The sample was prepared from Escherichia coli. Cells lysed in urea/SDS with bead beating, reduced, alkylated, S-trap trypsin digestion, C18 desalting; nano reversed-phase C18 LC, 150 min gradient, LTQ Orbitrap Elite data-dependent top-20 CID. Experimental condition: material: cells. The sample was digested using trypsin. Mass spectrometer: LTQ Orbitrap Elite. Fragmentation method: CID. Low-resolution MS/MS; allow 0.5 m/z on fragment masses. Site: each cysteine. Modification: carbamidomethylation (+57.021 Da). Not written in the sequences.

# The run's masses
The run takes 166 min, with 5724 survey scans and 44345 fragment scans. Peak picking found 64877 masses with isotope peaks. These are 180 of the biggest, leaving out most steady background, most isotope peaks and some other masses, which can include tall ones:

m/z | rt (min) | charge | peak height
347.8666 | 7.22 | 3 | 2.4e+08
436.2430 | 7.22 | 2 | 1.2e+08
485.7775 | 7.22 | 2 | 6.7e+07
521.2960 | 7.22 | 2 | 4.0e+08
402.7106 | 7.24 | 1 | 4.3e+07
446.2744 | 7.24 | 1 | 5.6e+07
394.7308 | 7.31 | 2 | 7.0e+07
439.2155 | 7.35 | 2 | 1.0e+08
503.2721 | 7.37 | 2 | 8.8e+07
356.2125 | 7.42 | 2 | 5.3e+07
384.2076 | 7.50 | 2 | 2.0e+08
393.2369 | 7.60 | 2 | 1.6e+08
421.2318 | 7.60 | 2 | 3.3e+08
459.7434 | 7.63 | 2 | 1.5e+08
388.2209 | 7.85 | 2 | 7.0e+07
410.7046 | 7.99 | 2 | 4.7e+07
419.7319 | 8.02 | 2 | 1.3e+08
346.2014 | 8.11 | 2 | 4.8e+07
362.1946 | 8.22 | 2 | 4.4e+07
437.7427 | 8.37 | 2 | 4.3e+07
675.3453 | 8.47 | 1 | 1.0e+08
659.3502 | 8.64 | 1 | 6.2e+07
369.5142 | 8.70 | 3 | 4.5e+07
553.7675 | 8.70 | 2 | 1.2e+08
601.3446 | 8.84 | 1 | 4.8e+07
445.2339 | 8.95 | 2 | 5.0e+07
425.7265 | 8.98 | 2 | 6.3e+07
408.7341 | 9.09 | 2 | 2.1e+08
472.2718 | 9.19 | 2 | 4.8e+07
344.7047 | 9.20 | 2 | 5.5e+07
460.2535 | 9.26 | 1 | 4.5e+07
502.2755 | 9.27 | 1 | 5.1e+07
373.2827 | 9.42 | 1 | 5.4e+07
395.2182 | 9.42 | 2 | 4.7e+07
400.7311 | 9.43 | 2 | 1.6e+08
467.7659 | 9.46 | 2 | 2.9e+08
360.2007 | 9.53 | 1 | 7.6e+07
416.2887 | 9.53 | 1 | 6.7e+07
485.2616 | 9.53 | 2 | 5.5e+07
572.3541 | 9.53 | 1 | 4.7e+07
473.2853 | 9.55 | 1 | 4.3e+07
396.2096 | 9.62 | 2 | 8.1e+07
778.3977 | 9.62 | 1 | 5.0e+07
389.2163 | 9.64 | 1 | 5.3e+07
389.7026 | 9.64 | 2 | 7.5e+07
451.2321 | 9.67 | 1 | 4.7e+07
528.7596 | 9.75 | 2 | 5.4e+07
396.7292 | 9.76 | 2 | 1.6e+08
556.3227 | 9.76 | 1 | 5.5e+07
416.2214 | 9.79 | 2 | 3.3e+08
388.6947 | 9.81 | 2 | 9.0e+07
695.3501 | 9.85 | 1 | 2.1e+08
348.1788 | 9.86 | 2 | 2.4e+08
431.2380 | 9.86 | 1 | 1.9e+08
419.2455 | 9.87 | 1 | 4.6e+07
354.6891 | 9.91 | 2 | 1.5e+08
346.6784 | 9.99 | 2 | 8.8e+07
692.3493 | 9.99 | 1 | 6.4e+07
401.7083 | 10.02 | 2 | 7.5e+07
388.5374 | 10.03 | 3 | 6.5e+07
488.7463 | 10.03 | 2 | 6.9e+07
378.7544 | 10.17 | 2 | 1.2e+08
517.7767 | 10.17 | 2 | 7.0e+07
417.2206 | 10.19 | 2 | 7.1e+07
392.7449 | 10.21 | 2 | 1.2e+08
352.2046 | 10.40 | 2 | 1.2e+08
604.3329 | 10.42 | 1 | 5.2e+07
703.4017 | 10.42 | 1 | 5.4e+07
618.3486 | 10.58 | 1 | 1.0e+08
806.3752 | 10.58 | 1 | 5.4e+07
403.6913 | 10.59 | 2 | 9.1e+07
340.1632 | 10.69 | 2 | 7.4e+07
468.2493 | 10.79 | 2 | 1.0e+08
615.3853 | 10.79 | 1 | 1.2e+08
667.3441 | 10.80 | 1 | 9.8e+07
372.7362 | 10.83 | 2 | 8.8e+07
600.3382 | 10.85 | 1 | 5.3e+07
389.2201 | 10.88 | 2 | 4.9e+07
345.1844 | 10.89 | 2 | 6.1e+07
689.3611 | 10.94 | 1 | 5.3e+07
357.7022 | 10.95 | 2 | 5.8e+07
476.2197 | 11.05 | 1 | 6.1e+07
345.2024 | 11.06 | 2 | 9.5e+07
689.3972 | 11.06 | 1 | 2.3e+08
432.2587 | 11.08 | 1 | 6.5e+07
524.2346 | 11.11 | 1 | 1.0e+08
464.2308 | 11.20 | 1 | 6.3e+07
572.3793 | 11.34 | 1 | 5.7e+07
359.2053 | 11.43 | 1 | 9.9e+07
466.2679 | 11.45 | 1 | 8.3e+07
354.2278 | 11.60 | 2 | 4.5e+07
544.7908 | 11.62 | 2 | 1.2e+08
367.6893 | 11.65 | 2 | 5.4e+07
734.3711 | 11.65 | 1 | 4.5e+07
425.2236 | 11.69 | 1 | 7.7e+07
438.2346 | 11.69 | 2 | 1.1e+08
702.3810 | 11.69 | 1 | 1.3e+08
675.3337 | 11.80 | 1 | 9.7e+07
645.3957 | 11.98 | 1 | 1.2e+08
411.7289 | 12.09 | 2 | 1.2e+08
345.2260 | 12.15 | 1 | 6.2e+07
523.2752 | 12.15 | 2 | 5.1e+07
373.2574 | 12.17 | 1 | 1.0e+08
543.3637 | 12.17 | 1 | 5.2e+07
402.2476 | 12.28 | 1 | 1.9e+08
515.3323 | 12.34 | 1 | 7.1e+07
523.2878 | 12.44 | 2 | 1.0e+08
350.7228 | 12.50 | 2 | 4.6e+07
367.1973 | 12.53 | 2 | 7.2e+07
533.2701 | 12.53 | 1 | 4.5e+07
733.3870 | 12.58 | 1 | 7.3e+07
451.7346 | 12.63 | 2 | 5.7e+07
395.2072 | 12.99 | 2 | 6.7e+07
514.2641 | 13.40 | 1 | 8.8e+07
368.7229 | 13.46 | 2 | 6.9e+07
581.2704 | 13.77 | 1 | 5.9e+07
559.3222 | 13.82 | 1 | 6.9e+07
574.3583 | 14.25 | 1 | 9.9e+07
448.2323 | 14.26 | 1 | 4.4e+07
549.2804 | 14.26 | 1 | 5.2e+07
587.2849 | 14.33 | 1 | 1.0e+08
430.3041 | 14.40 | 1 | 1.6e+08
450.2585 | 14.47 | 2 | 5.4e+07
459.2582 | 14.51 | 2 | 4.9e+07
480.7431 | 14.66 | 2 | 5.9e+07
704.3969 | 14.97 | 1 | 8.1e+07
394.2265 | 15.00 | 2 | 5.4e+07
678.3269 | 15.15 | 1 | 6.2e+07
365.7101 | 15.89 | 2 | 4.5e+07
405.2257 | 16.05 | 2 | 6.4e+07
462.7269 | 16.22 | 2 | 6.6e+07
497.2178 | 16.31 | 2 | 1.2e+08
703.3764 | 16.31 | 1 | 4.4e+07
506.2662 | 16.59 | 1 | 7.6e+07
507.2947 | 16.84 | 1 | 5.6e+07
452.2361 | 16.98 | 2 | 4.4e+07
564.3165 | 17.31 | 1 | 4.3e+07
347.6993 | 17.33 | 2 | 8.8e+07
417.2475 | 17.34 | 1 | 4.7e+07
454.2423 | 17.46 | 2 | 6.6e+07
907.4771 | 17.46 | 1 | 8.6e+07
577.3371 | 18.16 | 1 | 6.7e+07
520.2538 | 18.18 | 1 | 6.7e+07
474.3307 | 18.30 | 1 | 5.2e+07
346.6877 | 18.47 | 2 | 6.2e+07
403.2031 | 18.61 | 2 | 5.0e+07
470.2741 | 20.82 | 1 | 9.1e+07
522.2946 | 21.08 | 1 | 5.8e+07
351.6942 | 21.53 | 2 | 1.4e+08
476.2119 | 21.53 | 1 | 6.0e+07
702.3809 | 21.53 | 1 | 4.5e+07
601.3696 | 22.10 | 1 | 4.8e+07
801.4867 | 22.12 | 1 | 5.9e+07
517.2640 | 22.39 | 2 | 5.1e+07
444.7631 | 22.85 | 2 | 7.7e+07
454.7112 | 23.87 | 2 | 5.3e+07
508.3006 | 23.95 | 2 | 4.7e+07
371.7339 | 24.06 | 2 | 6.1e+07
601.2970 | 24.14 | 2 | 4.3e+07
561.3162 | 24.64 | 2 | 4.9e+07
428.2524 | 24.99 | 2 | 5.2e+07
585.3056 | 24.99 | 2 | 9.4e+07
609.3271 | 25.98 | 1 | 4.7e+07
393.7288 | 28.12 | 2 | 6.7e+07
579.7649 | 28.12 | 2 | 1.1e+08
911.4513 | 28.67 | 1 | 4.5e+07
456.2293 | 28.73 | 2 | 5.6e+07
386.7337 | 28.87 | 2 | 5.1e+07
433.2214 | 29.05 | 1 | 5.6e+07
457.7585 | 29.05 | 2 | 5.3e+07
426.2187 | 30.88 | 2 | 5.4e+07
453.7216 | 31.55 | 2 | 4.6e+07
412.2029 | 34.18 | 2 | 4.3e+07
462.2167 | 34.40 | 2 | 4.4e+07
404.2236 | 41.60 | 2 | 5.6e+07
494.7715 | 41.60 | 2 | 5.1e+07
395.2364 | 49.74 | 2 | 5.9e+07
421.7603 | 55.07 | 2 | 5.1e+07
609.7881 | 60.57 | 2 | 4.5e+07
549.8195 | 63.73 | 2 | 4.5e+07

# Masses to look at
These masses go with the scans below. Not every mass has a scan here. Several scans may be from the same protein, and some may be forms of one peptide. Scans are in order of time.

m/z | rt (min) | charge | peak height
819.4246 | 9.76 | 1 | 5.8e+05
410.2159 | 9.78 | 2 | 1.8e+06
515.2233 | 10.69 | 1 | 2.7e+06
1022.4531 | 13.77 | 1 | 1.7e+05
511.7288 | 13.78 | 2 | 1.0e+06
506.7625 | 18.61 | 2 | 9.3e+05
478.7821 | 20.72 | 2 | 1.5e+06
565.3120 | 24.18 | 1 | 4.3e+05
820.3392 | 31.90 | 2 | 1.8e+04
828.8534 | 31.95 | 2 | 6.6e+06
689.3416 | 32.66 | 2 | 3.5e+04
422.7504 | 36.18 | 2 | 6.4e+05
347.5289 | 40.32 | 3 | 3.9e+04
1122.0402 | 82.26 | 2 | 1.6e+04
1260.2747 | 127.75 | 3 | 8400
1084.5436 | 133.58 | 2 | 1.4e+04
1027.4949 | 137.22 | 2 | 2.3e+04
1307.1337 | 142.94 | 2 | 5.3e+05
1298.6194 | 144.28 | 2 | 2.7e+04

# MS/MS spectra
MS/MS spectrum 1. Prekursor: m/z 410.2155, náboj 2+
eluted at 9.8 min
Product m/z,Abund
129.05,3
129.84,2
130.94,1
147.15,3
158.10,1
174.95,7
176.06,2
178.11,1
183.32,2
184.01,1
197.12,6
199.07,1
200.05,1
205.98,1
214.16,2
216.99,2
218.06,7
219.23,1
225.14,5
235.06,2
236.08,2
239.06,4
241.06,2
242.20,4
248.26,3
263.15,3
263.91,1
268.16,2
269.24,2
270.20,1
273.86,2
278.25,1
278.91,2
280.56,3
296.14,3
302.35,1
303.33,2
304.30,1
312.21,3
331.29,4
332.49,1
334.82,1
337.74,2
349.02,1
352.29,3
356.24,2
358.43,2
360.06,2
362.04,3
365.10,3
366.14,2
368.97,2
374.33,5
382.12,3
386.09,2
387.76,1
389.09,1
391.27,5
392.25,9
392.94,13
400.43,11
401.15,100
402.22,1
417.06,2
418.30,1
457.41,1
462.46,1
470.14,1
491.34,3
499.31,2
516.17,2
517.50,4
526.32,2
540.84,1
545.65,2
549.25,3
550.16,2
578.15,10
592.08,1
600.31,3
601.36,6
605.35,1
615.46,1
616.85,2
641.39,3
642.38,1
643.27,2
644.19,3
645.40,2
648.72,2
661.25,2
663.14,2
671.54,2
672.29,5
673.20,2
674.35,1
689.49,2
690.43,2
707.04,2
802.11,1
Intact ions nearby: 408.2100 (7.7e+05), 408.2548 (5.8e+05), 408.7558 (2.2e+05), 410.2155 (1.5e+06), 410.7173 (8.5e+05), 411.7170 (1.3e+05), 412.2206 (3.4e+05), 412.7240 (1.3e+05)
First choice: QISENTK
Probability: 90%
Also possible: n/a
Source protein: Beta-1,6-galactofuranosyltransferase WbbI (wbbI, P37749)
Annotation:
- y1-H2O+, 129.05
- y1+, 147.15
- b2-NH3+, 225.14
- b2+, 242.20
- y2+, 248.26
- b3-NH3+, 312.21
- y3+, 362.04
- p-H2O++, 401.15
- y4+, 491.34
- y5+, 578.15

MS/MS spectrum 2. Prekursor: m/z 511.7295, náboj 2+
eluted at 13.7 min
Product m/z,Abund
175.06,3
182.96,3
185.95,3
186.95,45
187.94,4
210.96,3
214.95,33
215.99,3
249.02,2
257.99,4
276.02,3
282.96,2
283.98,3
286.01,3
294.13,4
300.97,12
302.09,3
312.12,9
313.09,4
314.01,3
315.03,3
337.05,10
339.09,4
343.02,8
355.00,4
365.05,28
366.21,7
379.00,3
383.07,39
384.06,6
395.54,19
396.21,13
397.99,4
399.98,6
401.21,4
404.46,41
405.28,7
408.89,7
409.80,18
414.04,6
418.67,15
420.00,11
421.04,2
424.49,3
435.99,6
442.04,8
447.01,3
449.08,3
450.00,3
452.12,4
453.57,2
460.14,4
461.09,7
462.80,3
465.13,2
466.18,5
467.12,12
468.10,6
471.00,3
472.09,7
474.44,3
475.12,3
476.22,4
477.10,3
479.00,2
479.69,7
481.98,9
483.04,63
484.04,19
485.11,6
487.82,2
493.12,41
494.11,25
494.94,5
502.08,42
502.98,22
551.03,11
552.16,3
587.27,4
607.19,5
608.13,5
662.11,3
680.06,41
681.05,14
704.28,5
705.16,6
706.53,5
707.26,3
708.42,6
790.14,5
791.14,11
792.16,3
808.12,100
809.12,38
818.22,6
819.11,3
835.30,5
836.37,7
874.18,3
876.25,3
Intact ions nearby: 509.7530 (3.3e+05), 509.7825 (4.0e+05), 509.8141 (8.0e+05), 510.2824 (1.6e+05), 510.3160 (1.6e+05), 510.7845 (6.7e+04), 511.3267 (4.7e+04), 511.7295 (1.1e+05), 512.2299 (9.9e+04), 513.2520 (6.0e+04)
First choice: TLQEDCEK
Probability: 99%
Also possible: n/a
Source protein: Pantothenate synthetase (panC, P31663)
Annotation:
- a2+, 186.95
- b2+, 214.95
- y2+, 276.02
- a3+, 315.03
- b3+, 343.02
- y6-H2O++, 395.54
- y6++, 404.46
- y3+, 435.99
- b4+, 472.09
- y4+, 551.03
- y4+ isotope, 552.16
- y5-H2O+, 662.11
- y5+, 680.06
- y5+ isotope, 681.05
- y6-H2O+, 790.14
- y6-NH3+, 791.14
- y6-NH3+ isotope, 792.16
- y6+, 808.12
- y6+ isotope, 809.12
- b7+, 876.25

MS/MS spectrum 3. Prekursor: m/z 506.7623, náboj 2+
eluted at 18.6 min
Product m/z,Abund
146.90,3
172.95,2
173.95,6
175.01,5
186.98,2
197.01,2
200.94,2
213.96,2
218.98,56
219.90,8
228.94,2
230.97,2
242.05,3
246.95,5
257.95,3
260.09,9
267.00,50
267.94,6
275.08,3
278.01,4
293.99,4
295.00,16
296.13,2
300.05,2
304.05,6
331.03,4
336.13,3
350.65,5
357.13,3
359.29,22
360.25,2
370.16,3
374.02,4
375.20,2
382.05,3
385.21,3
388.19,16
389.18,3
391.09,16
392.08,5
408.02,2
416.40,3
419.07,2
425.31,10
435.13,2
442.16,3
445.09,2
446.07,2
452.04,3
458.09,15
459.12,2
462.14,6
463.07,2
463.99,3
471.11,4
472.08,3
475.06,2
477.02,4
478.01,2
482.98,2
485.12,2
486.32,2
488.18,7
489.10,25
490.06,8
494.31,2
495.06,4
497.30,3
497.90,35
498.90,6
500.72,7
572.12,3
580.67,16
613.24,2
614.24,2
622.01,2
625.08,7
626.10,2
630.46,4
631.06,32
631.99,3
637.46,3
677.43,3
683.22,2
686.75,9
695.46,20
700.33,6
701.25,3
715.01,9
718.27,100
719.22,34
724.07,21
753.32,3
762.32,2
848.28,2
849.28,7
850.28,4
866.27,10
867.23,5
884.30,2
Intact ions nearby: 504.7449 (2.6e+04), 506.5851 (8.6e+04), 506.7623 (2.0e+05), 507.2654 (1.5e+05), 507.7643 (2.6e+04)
First choice: YMSQDKIK
Probability: 99%
Also possible: n/a
Source protein: Beta-1,6-galactofuranosyltransferase WbbI (wbbI, P37749)
Annotation:
- y1+, 146.90
- y2-H2O+, 242.05
- y2+, 260.09
- a2+, 267.00
- b2+, 295.00
- y3-H2O+, 370.16
- b3+, 382.05
- y3+, 388.19
- y3+ isotope, 389.18
- y7++, 425.31
- p-H2O++, 497.90
- y5-NH3+, 614.24
- b5+, 625.08
- b5+ isotope, 626.10
- y5+, 631.06
- y5+ isotope, 631.99
- y6-H2O+, 700.33
- y6+, 718.27
- y6+ isotope, 719.22
- b6+, 753.32
- b7+, 866.27
- b7+ isotope, 867.23

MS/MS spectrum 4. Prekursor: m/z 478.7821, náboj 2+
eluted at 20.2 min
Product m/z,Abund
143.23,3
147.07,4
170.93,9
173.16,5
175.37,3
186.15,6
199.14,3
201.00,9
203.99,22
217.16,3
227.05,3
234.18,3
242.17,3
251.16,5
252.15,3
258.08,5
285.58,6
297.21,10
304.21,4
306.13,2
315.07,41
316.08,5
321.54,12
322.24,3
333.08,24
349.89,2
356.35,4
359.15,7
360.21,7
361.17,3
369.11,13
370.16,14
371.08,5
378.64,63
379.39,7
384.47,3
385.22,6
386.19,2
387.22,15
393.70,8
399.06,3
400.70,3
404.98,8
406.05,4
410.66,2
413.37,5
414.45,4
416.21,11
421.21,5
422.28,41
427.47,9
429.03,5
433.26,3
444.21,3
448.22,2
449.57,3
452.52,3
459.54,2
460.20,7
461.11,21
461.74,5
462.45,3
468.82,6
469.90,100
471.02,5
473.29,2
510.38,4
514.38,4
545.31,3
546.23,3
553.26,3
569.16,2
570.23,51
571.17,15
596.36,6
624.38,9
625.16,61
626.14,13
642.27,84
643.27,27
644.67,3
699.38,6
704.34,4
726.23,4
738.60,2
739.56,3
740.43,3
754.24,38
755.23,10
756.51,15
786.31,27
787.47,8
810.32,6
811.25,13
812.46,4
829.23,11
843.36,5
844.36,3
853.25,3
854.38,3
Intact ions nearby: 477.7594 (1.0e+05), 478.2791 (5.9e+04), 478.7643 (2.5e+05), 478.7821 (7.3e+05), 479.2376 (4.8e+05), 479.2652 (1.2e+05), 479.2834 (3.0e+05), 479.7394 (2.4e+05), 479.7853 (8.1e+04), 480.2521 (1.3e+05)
First choice: LSNPELRK
Probability: 99%
Also possible: n/a
Source protein: Outer membrane protein TolC (tolC, P02930)
Annotation:
- y1+, 147.07
- b2+, 201.00
- b3-H2O+, 297.21
- b3+, 315.07
- y5++, 321.54
- y6++, 378.64
- y3+, 416.21
- y7++, 422.28
- p-H2O++, 469.90
- y4+, 545.31
- y5-H2O+, 624.38
- y5+, 642.27
- y5+ isotope, 643.27
- y6+, 756.51
- b7+, 810.32
- y7+, 843.36
- y7+ isotope, 844.36

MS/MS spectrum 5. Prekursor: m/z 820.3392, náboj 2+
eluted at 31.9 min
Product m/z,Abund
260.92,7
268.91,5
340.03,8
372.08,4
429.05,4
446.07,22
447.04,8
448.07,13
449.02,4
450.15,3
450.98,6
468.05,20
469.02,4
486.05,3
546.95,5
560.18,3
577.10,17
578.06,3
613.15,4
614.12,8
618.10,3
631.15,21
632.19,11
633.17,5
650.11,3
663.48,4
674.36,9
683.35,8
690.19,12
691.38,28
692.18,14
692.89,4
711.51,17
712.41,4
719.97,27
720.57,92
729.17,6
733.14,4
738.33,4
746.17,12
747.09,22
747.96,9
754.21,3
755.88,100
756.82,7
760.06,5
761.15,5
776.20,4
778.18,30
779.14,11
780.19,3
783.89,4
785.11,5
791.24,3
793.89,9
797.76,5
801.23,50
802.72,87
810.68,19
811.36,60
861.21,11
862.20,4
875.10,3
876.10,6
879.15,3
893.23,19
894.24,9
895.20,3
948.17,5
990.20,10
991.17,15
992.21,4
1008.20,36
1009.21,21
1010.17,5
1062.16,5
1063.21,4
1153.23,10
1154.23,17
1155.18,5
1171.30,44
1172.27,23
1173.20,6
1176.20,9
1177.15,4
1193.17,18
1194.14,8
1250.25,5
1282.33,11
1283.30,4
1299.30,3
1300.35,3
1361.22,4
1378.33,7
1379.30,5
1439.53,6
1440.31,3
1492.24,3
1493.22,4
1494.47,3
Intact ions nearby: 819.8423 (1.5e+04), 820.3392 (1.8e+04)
First choice: no peptide assigned

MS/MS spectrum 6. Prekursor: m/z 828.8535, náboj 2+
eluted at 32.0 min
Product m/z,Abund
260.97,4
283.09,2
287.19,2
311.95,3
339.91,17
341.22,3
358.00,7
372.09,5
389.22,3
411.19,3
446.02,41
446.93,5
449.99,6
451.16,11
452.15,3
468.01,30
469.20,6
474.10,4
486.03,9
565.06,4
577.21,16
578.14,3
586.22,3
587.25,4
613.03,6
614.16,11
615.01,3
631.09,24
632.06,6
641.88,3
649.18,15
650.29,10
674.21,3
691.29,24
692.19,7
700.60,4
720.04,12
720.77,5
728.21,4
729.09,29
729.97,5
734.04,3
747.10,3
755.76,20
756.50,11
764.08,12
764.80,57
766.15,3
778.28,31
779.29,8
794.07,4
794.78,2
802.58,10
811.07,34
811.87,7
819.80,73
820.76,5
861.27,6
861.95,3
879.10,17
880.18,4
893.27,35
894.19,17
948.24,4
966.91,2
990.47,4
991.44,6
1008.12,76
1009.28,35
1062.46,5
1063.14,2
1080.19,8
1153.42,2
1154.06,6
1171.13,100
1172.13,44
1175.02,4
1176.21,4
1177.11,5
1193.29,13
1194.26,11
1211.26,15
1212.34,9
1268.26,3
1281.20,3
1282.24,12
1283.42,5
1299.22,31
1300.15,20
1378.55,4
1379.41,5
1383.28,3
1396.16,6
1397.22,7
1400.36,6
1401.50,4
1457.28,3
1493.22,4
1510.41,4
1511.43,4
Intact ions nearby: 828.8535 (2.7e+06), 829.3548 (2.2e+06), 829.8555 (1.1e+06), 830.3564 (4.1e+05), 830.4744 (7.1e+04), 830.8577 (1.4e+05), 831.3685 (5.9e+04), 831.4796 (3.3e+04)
First choice: GAAGTQYDDSNMGQNK
Probability: 99%
Also possible: n/a
Source protein: Outer membrane protein TolC (tolC, P02930)
Annotation:
- y2+, 260.97
- b5-H2O+, 339.91
- b5+, 358.00
- y3-NH3+, 372.09
- y3+, 389.22
- y4+, 446.02
- y4+ isotope, 446.93
- b6-H2O+, 468.01
- b6+, 486.03
- y5+, 577.21
- y5+ isotope, 578.14
- b7-H2O+, 631.09
- b7+, 649.18
- y6+, 691.29
- y6+ isotope, 692.19
- y13++, 729.09
- b8-NH3+, 747.10
- y14-H2O++, 755.76
- b8+, 764.08
- y14++, 764.80
- y7+, 778.28
- y7+ isotope, 779.29
- p-H2O++, 819.80
- b9-H2O+, 861.27
- b9+, 879.10
- b9+ isotope, 880.18
- y8+, 893.27
- y8+ isotope, 894.19
- b10-H2O+, 948.24
- y9+, 1008.12
- y9+ isotope, 1009.28
- b11-NH3+, 1063.14
- b11+, 1080.19
- y10+, 1171.13
- y10+ isotope, 1172.13
- b12-H2O+, 1193.29
- b12+, 1211.26
- b12+ isotope, 1212.34
- b13+, 1268.26
- y11-NH3+, 1282.24
- y11-NH3+ isotope, 1283.42
- y11+, 1299.22
- y11+ isotope, 1300.15
- b14-NH3+, 1379.41
- y12-NH3+, 1383.28
- y12+, 1400.36
- y12+ isotope, 1401.50
- y13+, 1457.28
- y14-NH3+, 1511.43

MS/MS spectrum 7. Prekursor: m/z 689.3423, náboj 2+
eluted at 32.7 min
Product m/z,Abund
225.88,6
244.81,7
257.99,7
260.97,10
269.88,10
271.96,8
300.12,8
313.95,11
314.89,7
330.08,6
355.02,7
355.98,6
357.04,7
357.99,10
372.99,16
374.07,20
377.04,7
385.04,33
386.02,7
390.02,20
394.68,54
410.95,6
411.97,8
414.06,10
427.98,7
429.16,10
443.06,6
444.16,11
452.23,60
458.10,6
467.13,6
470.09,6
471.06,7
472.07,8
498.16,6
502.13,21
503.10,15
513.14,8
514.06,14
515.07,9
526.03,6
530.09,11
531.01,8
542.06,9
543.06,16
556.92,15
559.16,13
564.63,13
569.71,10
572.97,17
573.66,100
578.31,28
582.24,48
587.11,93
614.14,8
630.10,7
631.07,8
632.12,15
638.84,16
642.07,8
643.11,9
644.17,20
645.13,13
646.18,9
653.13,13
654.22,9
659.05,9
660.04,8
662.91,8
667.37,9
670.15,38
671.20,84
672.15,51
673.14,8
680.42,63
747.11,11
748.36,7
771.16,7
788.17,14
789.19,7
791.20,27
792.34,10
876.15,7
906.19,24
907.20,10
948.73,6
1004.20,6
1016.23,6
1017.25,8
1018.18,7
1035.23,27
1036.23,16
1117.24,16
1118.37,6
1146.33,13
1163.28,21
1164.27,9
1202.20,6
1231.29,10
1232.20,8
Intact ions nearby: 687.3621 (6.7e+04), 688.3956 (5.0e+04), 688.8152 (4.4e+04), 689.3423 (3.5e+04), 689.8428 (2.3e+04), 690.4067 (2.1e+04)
Against scan 2, this peptide measures about 355.23 Da heavier. The peaks in common include that scan's b4+ and b7+. Shifted by that mass, divided by the ion's charge: scan 2's y3+ to 791.20 (y6+ here), y4+ to 906.19 (y7+ here), y5+ to 1035.23 (y8+ here), y6+ to 1163.28 (y9+ here), y6++ to 582.24 (y9++ here).
First choice: TLQEDCEKLNK
Probability: 99%
Also possible: n/a
Source protein: Pantothenate synthetase (panC, P31663)
Annotation:
- y2+, 260.97
- y3-NH3+, 357.04
- y3+, 374.07
- b4+, 472.07
- y4+, 502.13
- y9++, 582.24
- b5+, 587.11
- y5-NH3+, 614.14
- y10++, 638.84
- p-H2O++, 680.42
- b6+, 747.11
- y6+, 791.20
- y6+ isotope, 792.34
- b7+, 876.15
- y7+, 906.19
- y7+ isotope, 907.20
- b8+, 1004.20
- y8-H2O+, 1017.25
- y8+, 1035.23
- y8+ isotope, 1036.23
- b9+, 1117.24
- b9+ isotope, 1118.37
- y9-NH3+, 1146.33
- y9+, 1163.28
- y9+ isotope, 1164.27
- b10+, 1231.29
- b10+ isotope, 1232.20

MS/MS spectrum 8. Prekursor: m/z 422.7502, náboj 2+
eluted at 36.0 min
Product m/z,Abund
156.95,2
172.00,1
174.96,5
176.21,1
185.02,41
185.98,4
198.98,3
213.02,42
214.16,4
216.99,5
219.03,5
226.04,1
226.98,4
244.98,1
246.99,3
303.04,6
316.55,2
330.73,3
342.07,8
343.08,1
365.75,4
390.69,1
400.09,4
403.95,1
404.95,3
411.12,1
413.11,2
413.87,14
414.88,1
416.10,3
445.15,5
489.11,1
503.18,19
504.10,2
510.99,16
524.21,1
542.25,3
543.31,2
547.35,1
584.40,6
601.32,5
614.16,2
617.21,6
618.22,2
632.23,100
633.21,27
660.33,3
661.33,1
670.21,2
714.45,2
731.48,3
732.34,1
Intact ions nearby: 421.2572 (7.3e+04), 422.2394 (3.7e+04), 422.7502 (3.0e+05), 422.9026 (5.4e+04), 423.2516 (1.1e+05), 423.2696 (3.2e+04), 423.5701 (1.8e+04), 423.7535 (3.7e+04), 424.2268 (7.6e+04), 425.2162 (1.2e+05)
First choice: LVESLQR
Probability: 99%
Also possible: n/a
Source protein: Ribosomal large subunit pseudouridine synthase D (rluD, Q8X9F0)
Annotation:
- y1+, 174.96
- a2+, 185.02
- b2+, 213.02
- y2+, 303.04
- b3+, 342.07
- p-H2O++, 413.87
- y3+, 416.10
- y4+, 503.18
- y4+ isotope, 504.10
- b5+, 542.25
- b5+ isotope, 543.31
- y5-H2O+, 614.16
- y5+, 632.23
- y5+ isotope, 633.21
- b6+, 670.21

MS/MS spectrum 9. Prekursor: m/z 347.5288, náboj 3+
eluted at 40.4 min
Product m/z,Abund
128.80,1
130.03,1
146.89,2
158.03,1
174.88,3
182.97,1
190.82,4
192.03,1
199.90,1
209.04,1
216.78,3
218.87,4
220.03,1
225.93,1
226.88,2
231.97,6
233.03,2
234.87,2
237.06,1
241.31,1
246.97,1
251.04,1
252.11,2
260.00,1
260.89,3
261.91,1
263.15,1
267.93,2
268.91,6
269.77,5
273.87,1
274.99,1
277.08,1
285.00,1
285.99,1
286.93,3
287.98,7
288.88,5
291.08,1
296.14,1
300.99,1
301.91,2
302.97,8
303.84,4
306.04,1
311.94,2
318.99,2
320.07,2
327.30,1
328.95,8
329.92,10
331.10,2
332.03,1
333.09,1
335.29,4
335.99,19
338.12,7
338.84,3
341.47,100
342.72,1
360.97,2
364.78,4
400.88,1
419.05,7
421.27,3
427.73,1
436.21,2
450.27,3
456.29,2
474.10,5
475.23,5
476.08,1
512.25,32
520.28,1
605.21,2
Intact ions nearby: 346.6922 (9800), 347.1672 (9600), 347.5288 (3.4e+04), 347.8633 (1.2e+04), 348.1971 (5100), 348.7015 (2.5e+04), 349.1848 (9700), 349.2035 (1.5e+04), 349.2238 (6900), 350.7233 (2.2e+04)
First choice: QALHATMLR
Probability: 99%
Also possible: n/a
Source protein: Ribosomal large subunit pseudouridine synthase D (rluD, Q8X9F0)
Annotation:
- y1+, 174.88
- y2+, 287.98
- b6-NH3++ or b6-H2O++, 302.97
- p-H2O+++, 341.47
- y6++, 364.78
- y3+, 419.05
- y7++, 421.27
- b4+, 450.27

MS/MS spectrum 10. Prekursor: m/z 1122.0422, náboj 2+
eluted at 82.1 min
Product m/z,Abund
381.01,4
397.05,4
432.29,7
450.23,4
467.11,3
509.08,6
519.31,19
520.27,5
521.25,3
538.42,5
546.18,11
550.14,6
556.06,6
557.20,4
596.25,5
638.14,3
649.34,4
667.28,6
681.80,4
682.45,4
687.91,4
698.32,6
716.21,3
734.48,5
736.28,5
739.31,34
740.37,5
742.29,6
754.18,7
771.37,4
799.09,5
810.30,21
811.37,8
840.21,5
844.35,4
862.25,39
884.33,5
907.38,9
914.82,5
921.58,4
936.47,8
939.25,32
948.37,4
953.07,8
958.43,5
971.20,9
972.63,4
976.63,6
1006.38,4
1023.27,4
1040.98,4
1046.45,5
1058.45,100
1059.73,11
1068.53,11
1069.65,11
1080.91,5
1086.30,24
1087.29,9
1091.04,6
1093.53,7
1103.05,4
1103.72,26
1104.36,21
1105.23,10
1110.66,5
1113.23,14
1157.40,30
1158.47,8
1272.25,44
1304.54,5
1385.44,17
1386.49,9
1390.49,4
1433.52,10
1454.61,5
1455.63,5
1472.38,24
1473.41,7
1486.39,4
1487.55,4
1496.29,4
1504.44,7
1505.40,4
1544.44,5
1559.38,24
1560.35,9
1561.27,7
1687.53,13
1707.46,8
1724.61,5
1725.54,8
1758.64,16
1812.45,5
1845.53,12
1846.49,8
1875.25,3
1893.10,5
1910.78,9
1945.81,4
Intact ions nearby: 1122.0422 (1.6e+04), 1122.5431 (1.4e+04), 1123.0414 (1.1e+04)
First choice: QAVVSAQSSLDAM[Oxidation]EAGYSVGTR
Probability: 99%
Also possible: n/a
Source protein: Outer membrane protein TolC (tolC, P02930)
Annotation:
- b4-NH3+, 381.01
- b5-H2O+, 467.11
- y5+, 519.31
- y5+ isotope, 520.27
- b6+, 556.06
- b7-NH3+, 667.28
- y7+, 739.31
- y7+ isotope, 740.37
- b8-NH3+, 754.18
- y8+, 810.30
- y8+ isotope, 811.37
- b9-H2O+, 840.21
- y16++, 844.35
- y9+, 939.25
- b10+, 971.20
- y21++, 1058.45
- b11-H2O+ or y10-H2O+, 1068.53
- y10+ or b11+, 1086.30
- y11+ or b12+, 1157.40
- y12+, 1272.25
- b13+, 1304.54
- y13+, 1385.44
- y13+ isotope, 1386.49
- b14+, 1433.52
- y14-H2O+, 1454.61
- y14+, 1472.38
- y14+ isotope, 1473.41
- b15-H2O+, 1486.39
- b15-NH3+, 1487.55
- b15+, 1504.44
- b15+ isotope, 1505.40
- b16-NH3+, 1544.44
- y15+, 1559.38
- y15+ isotope, 1560.35
- y16+, 1687.53
- b17-NH3+, 1707.46
- b17+, 1724.61
- y17+, 1758.64
- y18+, 1845.53
- y18+ isotope, 1846.49
- b19+, 1910.78

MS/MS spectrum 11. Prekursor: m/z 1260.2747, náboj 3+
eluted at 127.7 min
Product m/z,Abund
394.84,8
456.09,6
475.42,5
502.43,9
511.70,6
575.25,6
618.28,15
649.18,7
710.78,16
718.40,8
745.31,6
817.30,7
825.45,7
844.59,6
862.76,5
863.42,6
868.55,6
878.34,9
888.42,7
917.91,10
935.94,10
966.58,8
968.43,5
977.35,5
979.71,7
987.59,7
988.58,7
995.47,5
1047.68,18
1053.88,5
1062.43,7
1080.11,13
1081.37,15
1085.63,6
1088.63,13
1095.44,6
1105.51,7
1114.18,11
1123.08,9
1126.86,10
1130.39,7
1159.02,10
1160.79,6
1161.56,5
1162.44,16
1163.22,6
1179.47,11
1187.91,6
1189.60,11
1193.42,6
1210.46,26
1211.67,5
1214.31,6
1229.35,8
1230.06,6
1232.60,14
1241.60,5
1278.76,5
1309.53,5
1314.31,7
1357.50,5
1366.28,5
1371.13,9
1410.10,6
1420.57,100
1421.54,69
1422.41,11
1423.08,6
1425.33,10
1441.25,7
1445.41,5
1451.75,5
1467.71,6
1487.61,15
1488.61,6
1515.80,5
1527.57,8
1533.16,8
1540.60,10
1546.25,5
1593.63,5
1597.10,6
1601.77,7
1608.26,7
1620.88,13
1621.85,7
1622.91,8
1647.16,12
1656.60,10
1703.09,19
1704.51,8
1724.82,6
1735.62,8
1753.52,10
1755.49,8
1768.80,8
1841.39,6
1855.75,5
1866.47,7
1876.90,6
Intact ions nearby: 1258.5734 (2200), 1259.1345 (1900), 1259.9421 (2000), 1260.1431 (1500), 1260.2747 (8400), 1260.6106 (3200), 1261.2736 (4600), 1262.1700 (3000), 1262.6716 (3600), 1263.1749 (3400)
First choice: GAAGTQYDDSNM[Oxidation]GQNKVGLSFSLPIYQGGMVNSQVK selected as M+1
Probability: 80%
Also possible: GAAGTQYDDSN[Deamidated]M[Oxidation]GQNKVGLSFSLPIYQGGMVNSQVK - 10%
Source protein: Outer membrane protein TolC (tolC, P02930)
Annotation, taking the likeliest candidate:
- y5+, 575.25
- b7+, 649.18
- y13++, 710.78
- b22++, 1123.08
- y21++, 1126.86
- b23++, 1179.47
- y11+, 1210.46
- b26++, 1366.28
- y13+, 1420.57
- y13+ isotope, 1421.54
- b29++, 1487.61
- y15+, 1620.88
- y15+ isotope, 1621.85
- y30++, 1647.16
- b33++, 1703.09
- b17-H2O+, 1735.62
- b17+, 1753.52

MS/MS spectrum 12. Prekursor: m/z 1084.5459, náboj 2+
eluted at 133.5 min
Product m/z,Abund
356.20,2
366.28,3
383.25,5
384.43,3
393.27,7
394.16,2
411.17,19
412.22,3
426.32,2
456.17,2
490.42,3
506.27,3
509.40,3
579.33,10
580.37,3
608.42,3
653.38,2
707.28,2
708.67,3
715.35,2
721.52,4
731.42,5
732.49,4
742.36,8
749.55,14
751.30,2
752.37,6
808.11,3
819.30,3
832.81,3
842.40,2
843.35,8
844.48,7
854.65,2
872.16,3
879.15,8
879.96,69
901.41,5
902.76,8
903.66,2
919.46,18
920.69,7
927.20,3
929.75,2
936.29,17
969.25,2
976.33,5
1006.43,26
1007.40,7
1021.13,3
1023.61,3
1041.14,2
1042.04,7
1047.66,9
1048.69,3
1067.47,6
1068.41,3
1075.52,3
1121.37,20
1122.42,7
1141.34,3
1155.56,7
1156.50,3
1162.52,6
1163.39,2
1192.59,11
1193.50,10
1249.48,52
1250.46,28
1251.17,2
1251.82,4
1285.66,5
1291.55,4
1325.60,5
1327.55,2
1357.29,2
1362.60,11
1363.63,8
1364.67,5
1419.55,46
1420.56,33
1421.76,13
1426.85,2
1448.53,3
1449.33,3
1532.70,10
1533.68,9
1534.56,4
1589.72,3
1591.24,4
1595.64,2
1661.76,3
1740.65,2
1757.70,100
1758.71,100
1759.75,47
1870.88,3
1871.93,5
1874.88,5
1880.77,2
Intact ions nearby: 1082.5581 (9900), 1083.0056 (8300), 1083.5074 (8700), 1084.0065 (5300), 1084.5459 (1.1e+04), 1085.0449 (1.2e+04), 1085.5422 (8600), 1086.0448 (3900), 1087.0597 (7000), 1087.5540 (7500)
First choice: SPLLPQLGLGADYTYSN[Ammonia-loss]GYR
Probability: 65%
Also possible: n/a
Source protein: Outer membrane protein TolC (tolC, P02930), if the peptide is right
Annotation:
- a4+, 383.25
- b4-H2O+, 393.27
- b4-H2O+ isotope, 394.16
- b4+, 411.17
- b4+ isotope, 412.22
- b5-H2O+, 490.42
- y5+, 579.33
- y5+ isotope, 580.37
- a6+, 608.42
- a7+, 721.52
- b7-H2O+, 731.42
- y6+, 742.36
- b7+, 749.55
- y7+, 843.35
- b9-H2O+, 901.41
- b9-NH3+, 902.76
- b9-NH3+ isotope, 903.66
- b9+, 919.46
- y17++, 936.29
- y8+, 1006.43
- y8+ isotope, 1007.40
- y19++, 1041.14
- b11+, 1047.66
- b11+ isotope, 1048.69
- p-H2O++, 1075.52
- y9+, 1121.37
- y9+ isotope, 1122.42
- b12+, 1162.52
- b12+ isotope, 1163.39
- y10+, 1192.59
- y10+ isotope, 1193.50
- y11+, 1249.48
- y11+ isotope, 1250.46
- b13+, 1325.60
- y12+, 1362.60
- y12+ isotope, 1363.63
- y13+, 1419.55
- y13+ isotope, 1420.56
- b14+, 1426.85
- y14+, 1532.70
- y14+ isotope, 1533.68
- b15+, 1589.72
- y16+, 1757.70
- y16+ isotope, 1758.71
- y17+, 1870.88

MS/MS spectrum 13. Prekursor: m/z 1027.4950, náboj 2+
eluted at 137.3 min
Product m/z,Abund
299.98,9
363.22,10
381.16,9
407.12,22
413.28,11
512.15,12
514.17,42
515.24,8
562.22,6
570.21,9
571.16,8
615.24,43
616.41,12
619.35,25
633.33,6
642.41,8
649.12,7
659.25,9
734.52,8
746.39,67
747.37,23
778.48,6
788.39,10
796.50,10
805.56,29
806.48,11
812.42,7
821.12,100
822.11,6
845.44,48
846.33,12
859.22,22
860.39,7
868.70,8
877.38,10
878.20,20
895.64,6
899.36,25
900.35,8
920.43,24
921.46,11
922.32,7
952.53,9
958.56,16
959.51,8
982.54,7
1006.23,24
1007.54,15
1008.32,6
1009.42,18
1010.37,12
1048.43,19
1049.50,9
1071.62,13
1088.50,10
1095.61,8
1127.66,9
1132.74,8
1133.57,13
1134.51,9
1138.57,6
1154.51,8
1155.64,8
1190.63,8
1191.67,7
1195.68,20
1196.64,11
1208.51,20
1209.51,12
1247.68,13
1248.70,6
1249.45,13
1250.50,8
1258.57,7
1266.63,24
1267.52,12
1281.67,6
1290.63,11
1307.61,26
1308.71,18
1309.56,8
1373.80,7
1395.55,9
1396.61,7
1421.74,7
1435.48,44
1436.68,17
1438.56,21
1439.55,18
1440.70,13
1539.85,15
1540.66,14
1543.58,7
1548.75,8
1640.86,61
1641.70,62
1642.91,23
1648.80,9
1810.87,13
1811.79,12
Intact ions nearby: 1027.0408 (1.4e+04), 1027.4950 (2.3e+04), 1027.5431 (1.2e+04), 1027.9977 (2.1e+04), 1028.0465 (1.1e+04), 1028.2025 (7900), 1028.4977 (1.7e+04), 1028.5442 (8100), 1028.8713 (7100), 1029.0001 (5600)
First choice: [Gln->pyro-Glu]-QVTSMEEAFKDADIVYPK
Probability: 99%
Also possible: n/a
Source protein: Putative carbamoyltransferase YgeW (ygeW, Q8X6C0)
Annotation:
- b4-H2O+, 381.16
- y3+, 407.12
- b5-H2O+, 512.15
- y5+, 619.35
- b6-NH3+, 642.41
- b6+, 659.25
- y6+, 734.52
- b7+ or y7-NH3+, 788.39
- y7+, 805.56
- y7+ isotope, 806.48
- b8+, 859.22
- b8+ isotope, 860.39
- y8+, 920.43
- y8+ isotope, 921.46
- b9+, 1006.23
- y9+, 1048.43
- y9+ isotope, 1049.50
- y10+, 1195.68
- y10+ isotope, 1196.64
- b11+, 1249.45
- b11+ isotope, 1250.50
- y11+, 1266.63
- y11+ isotope, 1267.52
- y12+, 1395.55
- y12+ isotope, 1396.61
- b13+, 1435.48
- b13+ isotope, 1436.68
- b14+, 1548.75
- b16+, 1810.87
- b16+ isotope, 1811.79

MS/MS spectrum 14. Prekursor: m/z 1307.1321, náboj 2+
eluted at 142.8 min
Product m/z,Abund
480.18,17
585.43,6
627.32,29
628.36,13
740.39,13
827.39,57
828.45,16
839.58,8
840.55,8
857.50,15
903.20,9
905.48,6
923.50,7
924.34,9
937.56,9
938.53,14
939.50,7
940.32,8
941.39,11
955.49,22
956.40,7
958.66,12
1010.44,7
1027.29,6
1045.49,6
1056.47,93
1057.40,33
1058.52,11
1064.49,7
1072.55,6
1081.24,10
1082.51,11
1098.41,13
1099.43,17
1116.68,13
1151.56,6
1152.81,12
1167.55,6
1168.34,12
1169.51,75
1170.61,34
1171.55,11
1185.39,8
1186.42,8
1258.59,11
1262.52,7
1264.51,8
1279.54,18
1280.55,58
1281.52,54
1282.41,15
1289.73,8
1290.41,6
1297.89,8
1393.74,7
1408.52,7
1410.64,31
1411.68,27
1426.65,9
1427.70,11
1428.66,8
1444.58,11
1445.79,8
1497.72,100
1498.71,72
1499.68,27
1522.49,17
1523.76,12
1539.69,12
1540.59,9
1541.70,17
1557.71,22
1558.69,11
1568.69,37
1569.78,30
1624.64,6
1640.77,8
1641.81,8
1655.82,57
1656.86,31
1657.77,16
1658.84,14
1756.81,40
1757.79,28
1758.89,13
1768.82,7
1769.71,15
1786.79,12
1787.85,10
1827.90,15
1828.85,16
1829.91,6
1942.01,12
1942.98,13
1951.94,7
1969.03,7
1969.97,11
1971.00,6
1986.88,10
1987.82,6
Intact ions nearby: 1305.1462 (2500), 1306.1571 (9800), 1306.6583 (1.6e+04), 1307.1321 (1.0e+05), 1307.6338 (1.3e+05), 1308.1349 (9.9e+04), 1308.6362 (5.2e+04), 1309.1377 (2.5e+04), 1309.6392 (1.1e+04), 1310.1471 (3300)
First choice: DANGINSNATSASLQLTQSIFDMSK
Probability: 99%
Also possible: n/a
Source protein: Outer membrane protein TolC (tolC, P02930)
Annotation:
- y4+, 480.18
- y5+, 627.32
- y5+ isotope, 628.36
- y6+, 740.39
- y7+, 827.39
- y7+ isotope, 828.45
- y17-H2O++, 905.48
- b10-H2O+, 940.32
- b10-NH3+, 941.39
- y8+, 955.49
- y8+ isotope, 956.40
- b11-H2O+, 1027.29
- b11+, 1045.49
- y9+, 1056.47
- y9+ isotope, 1057.40
- b12-H2O+, 1098.41
- b12-NH3+, 1099.43
- y10-H2O+, 1151.56
- y10+, 1169.51
- y10+ isotope, 1170.61
- b13-H2O+, 1185.39
- y11-H2O+, 1279.54
- y11-NH3+, 1280.55
- y11-NH3+ isotope, 1281.52
- y12-NH3+, 1393.74
- y12+, 1410.64
- y12+ isotope, 1411.68
- b15-H2O+, 1426.65
- b15-NH3+, 1427.70
- b15-NH3+ isotope, 1428.66
- b15+, 1444.58
- y13+, 1497.72
- y13+ isotope, 1498.71
- b16-H2O+, 1539.69
- b16-H2O+ isotope, 1540.59
- b16+, 1557.71
- b16+ isotope, 1558.69
- y14+, 1568.69
- y14+ isotope, 1569.78
- b17-H2O+, 1640.77
- y15+, 1655.82
- y15+ isotope, 1656.86
- y16+, 1756.81
- y16+ isotope, 1757.79
- b18-H2O+, 1768.82
- b18-NH3+, 1769.71
- b18+, 1786.79
- b18+ isotope, 1787.85
- y17+, 1827.90
- y17+ isotope, 1828.85
- y18+, 1942.01
- y18+ isotope, 1942.98
- b20-H2O+, 1969.03
- b20-NH3+, 1969.97
- b20-NH3+ isotope, 1971.00
- b20+, 1986.88
- b20+ isotope, 1987.82

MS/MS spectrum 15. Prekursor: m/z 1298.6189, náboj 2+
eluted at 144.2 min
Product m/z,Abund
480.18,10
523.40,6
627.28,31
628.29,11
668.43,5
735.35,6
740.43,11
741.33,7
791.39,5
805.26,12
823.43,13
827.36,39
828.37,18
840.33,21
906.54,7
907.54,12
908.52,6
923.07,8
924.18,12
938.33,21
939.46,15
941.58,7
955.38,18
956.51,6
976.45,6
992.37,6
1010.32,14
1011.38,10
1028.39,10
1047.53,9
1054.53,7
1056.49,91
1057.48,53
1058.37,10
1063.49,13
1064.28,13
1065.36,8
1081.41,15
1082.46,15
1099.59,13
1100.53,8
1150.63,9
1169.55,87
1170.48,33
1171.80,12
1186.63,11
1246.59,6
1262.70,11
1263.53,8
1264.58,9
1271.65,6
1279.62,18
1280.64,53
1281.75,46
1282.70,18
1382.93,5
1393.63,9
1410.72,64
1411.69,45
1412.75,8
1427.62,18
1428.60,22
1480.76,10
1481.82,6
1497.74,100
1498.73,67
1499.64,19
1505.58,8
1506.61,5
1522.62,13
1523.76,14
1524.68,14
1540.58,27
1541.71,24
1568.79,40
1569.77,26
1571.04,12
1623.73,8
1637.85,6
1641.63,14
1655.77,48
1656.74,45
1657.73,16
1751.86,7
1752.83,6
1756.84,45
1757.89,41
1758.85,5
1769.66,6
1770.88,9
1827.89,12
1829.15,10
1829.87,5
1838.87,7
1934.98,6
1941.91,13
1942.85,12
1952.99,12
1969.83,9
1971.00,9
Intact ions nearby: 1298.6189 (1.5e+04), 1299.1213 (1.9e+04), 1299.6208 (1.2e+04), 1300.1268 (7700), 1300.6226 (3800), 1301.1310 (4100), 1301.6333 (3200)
Relative to scan 14, this peptide measures about 17.03 Da lighter. Recurring here: that scan's y10+, y12+, y13+, y14+, y15+, y16+, y17+ and y18+. Shifted by that mass: that scan's b11+ to 1028.39, b15+ to 1427.62, b16+ to 1540.58, b18+ to 1769.66, b20+ to 1969.83.
First choice: DANGIN[Ammonia-loss]SNATSASLQLTQSIFDMSK
Probability: 55%
Also possible: DANGINSN[Ammonia-loss]ATSASLQLTQSIFDMSK - 10%; DAN[Ammonia-loss]GINSNATSASLQLTQSIFDMSK - 5%
Source protein: Outer membrane protein TolC (tolC, P02930), if the peptide is right
Annotation, taking the likeliest candidate:
- y4+, 480.18
- y5+, 627.28
- y5+ isotope, 628.29
- y6+, 740.43
- b9-NH3+, 823.43
- y7+, 827.36
- y7+ isotope, 828.37
- b9+, 840.33
- y8-NH3+, 938.33
- y8-NH3+ isotope, 939.46
- y8+, 955.38
- y8+ isotope, 956.51
- b11-H2O+, 1010.32
- b11+, 1028.39
- y20-H2O++, 1054.53
- y9+, 1056.49
- y9+ isotope, 1057.48
- y20++, 1063.49
- b12-H2O+, 1081.41
- b12-NH3+, 1082.46
- y10+, 1169.55
- y10+ isotope, 1170.48
- a14+, 1271.65
- y11-H2O+, 1279.62
- y11-NH3+, 1280.64
- y11-NH3+ isotope, 1281.75
- y12-NH3+, 1393.63
- y12+, 1410.72
- y12+ isotope, 1411.69
- b15+, 1427.62
- y13+, 1497.74
- y13+ isotope, 1498.73
- b16-H2O+, 1522.62
- b16-NH3+, 1523.76
- b16-NH3+ isotope, 1524.68
- b16+, 1540.58
- b16+ isotope, 1541.71
- y14+, 1568.79
- y14+ isotope, 1569.77
- b17-H2O+, 1623.73
- y15-H2O+, 1637.85
- b17+, 1641.63
- y15+, 1655.77
- y15+ isotope, 1656.74
- b18-H2O+, 1751.86
- y16+, 1756.84
- y16+ isotope, 1757.89
- b18+, 1769.66
- y17+, 1827.89
- b19-H2O+, 1838.87
- y18+, 1941.91
- y18+ isotope, 1942.85
- b20-NH3+, 1952.99
- b20+, 1969.83
- b20+ isotope, 1971.00

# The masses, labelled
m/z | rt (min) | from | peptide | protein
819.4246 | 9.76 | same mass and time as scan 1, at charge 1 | QISENTK | wbbI
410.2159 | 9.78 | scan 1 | QISENTK | wbbI
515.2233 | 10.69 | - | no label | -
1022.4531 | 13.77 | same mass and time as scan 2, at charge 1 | TLQEDCEK | panC
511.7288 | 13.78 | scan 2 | TLQEDCEK | panC
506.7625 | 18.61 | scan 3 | YMSQDKIK | wbbI
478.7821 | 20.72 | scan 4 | LSNPELRK | tolC
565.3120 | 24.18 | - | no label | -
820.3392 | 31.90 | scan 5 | no label | -
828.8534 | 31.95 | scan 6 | GAAGTQYDDSNMGQNK | tolC
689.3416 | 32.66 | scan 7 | TLQEDCEKLNK | panC
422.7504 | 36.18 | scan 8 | LVESLQR | rluD
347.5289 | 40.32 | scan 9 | QALHATMLR | rluD
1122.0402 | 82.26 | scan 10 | QAVVSAQSSLDAM[Oxidation]EAGYSVGTR | tolC
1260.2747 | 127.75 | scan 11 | GAAGTQYDDSNM[Oxidation]GQNKVGLSFSLPIYQGGMVNSQVK selected as M+1 (uncertain) | tolC
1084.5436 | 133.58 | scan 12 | SPLLPQLGLGADYTYSN[Ammonia-loss]GYR (uncertain) | tolC, if the peptide is right
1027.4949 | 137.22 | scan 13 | [Gln->pyro-Glu]-QVTSMEEAFKDADIVYPK | ygeW
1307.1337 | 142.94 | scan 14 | DANGINSNATSASLQLTQSIFDMSK | tolC
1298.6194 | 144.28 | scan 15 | DANGIN[Ammonia-loss]SNATSASLQLTQSIFDMSK (uncertain) | tolC, if the peptide is right

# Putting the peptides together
- Scans 1 and 3: 2 peptides of Beta-1,6-galactofuranosyltransferase WbbI (wbbI, P37749). These scans cover residues 132-139 and 298-304 of its 330 residues.
- Scans 2 and 7: 2 peptides of Pantothenate synthetase (panC, P31663). These scans cover residues 74-84 of its 283 residues.
- Scans 4, 6, 10, 11 and 14: 5 peptides of Outer membrane protein TolC (tolC, P02930). These scans cover residues 34-41, 78-102, 290-325 and 368-389 of its 493 residues. Scans 12 and 15 may belong here too.
- Scans 8 and 9: 2 peptides of Ribosomal large subunit pseudouridine synthase D (rluD, Q8X9F0). These scans cover residues 158-164 and 277-285 of its 326 residues.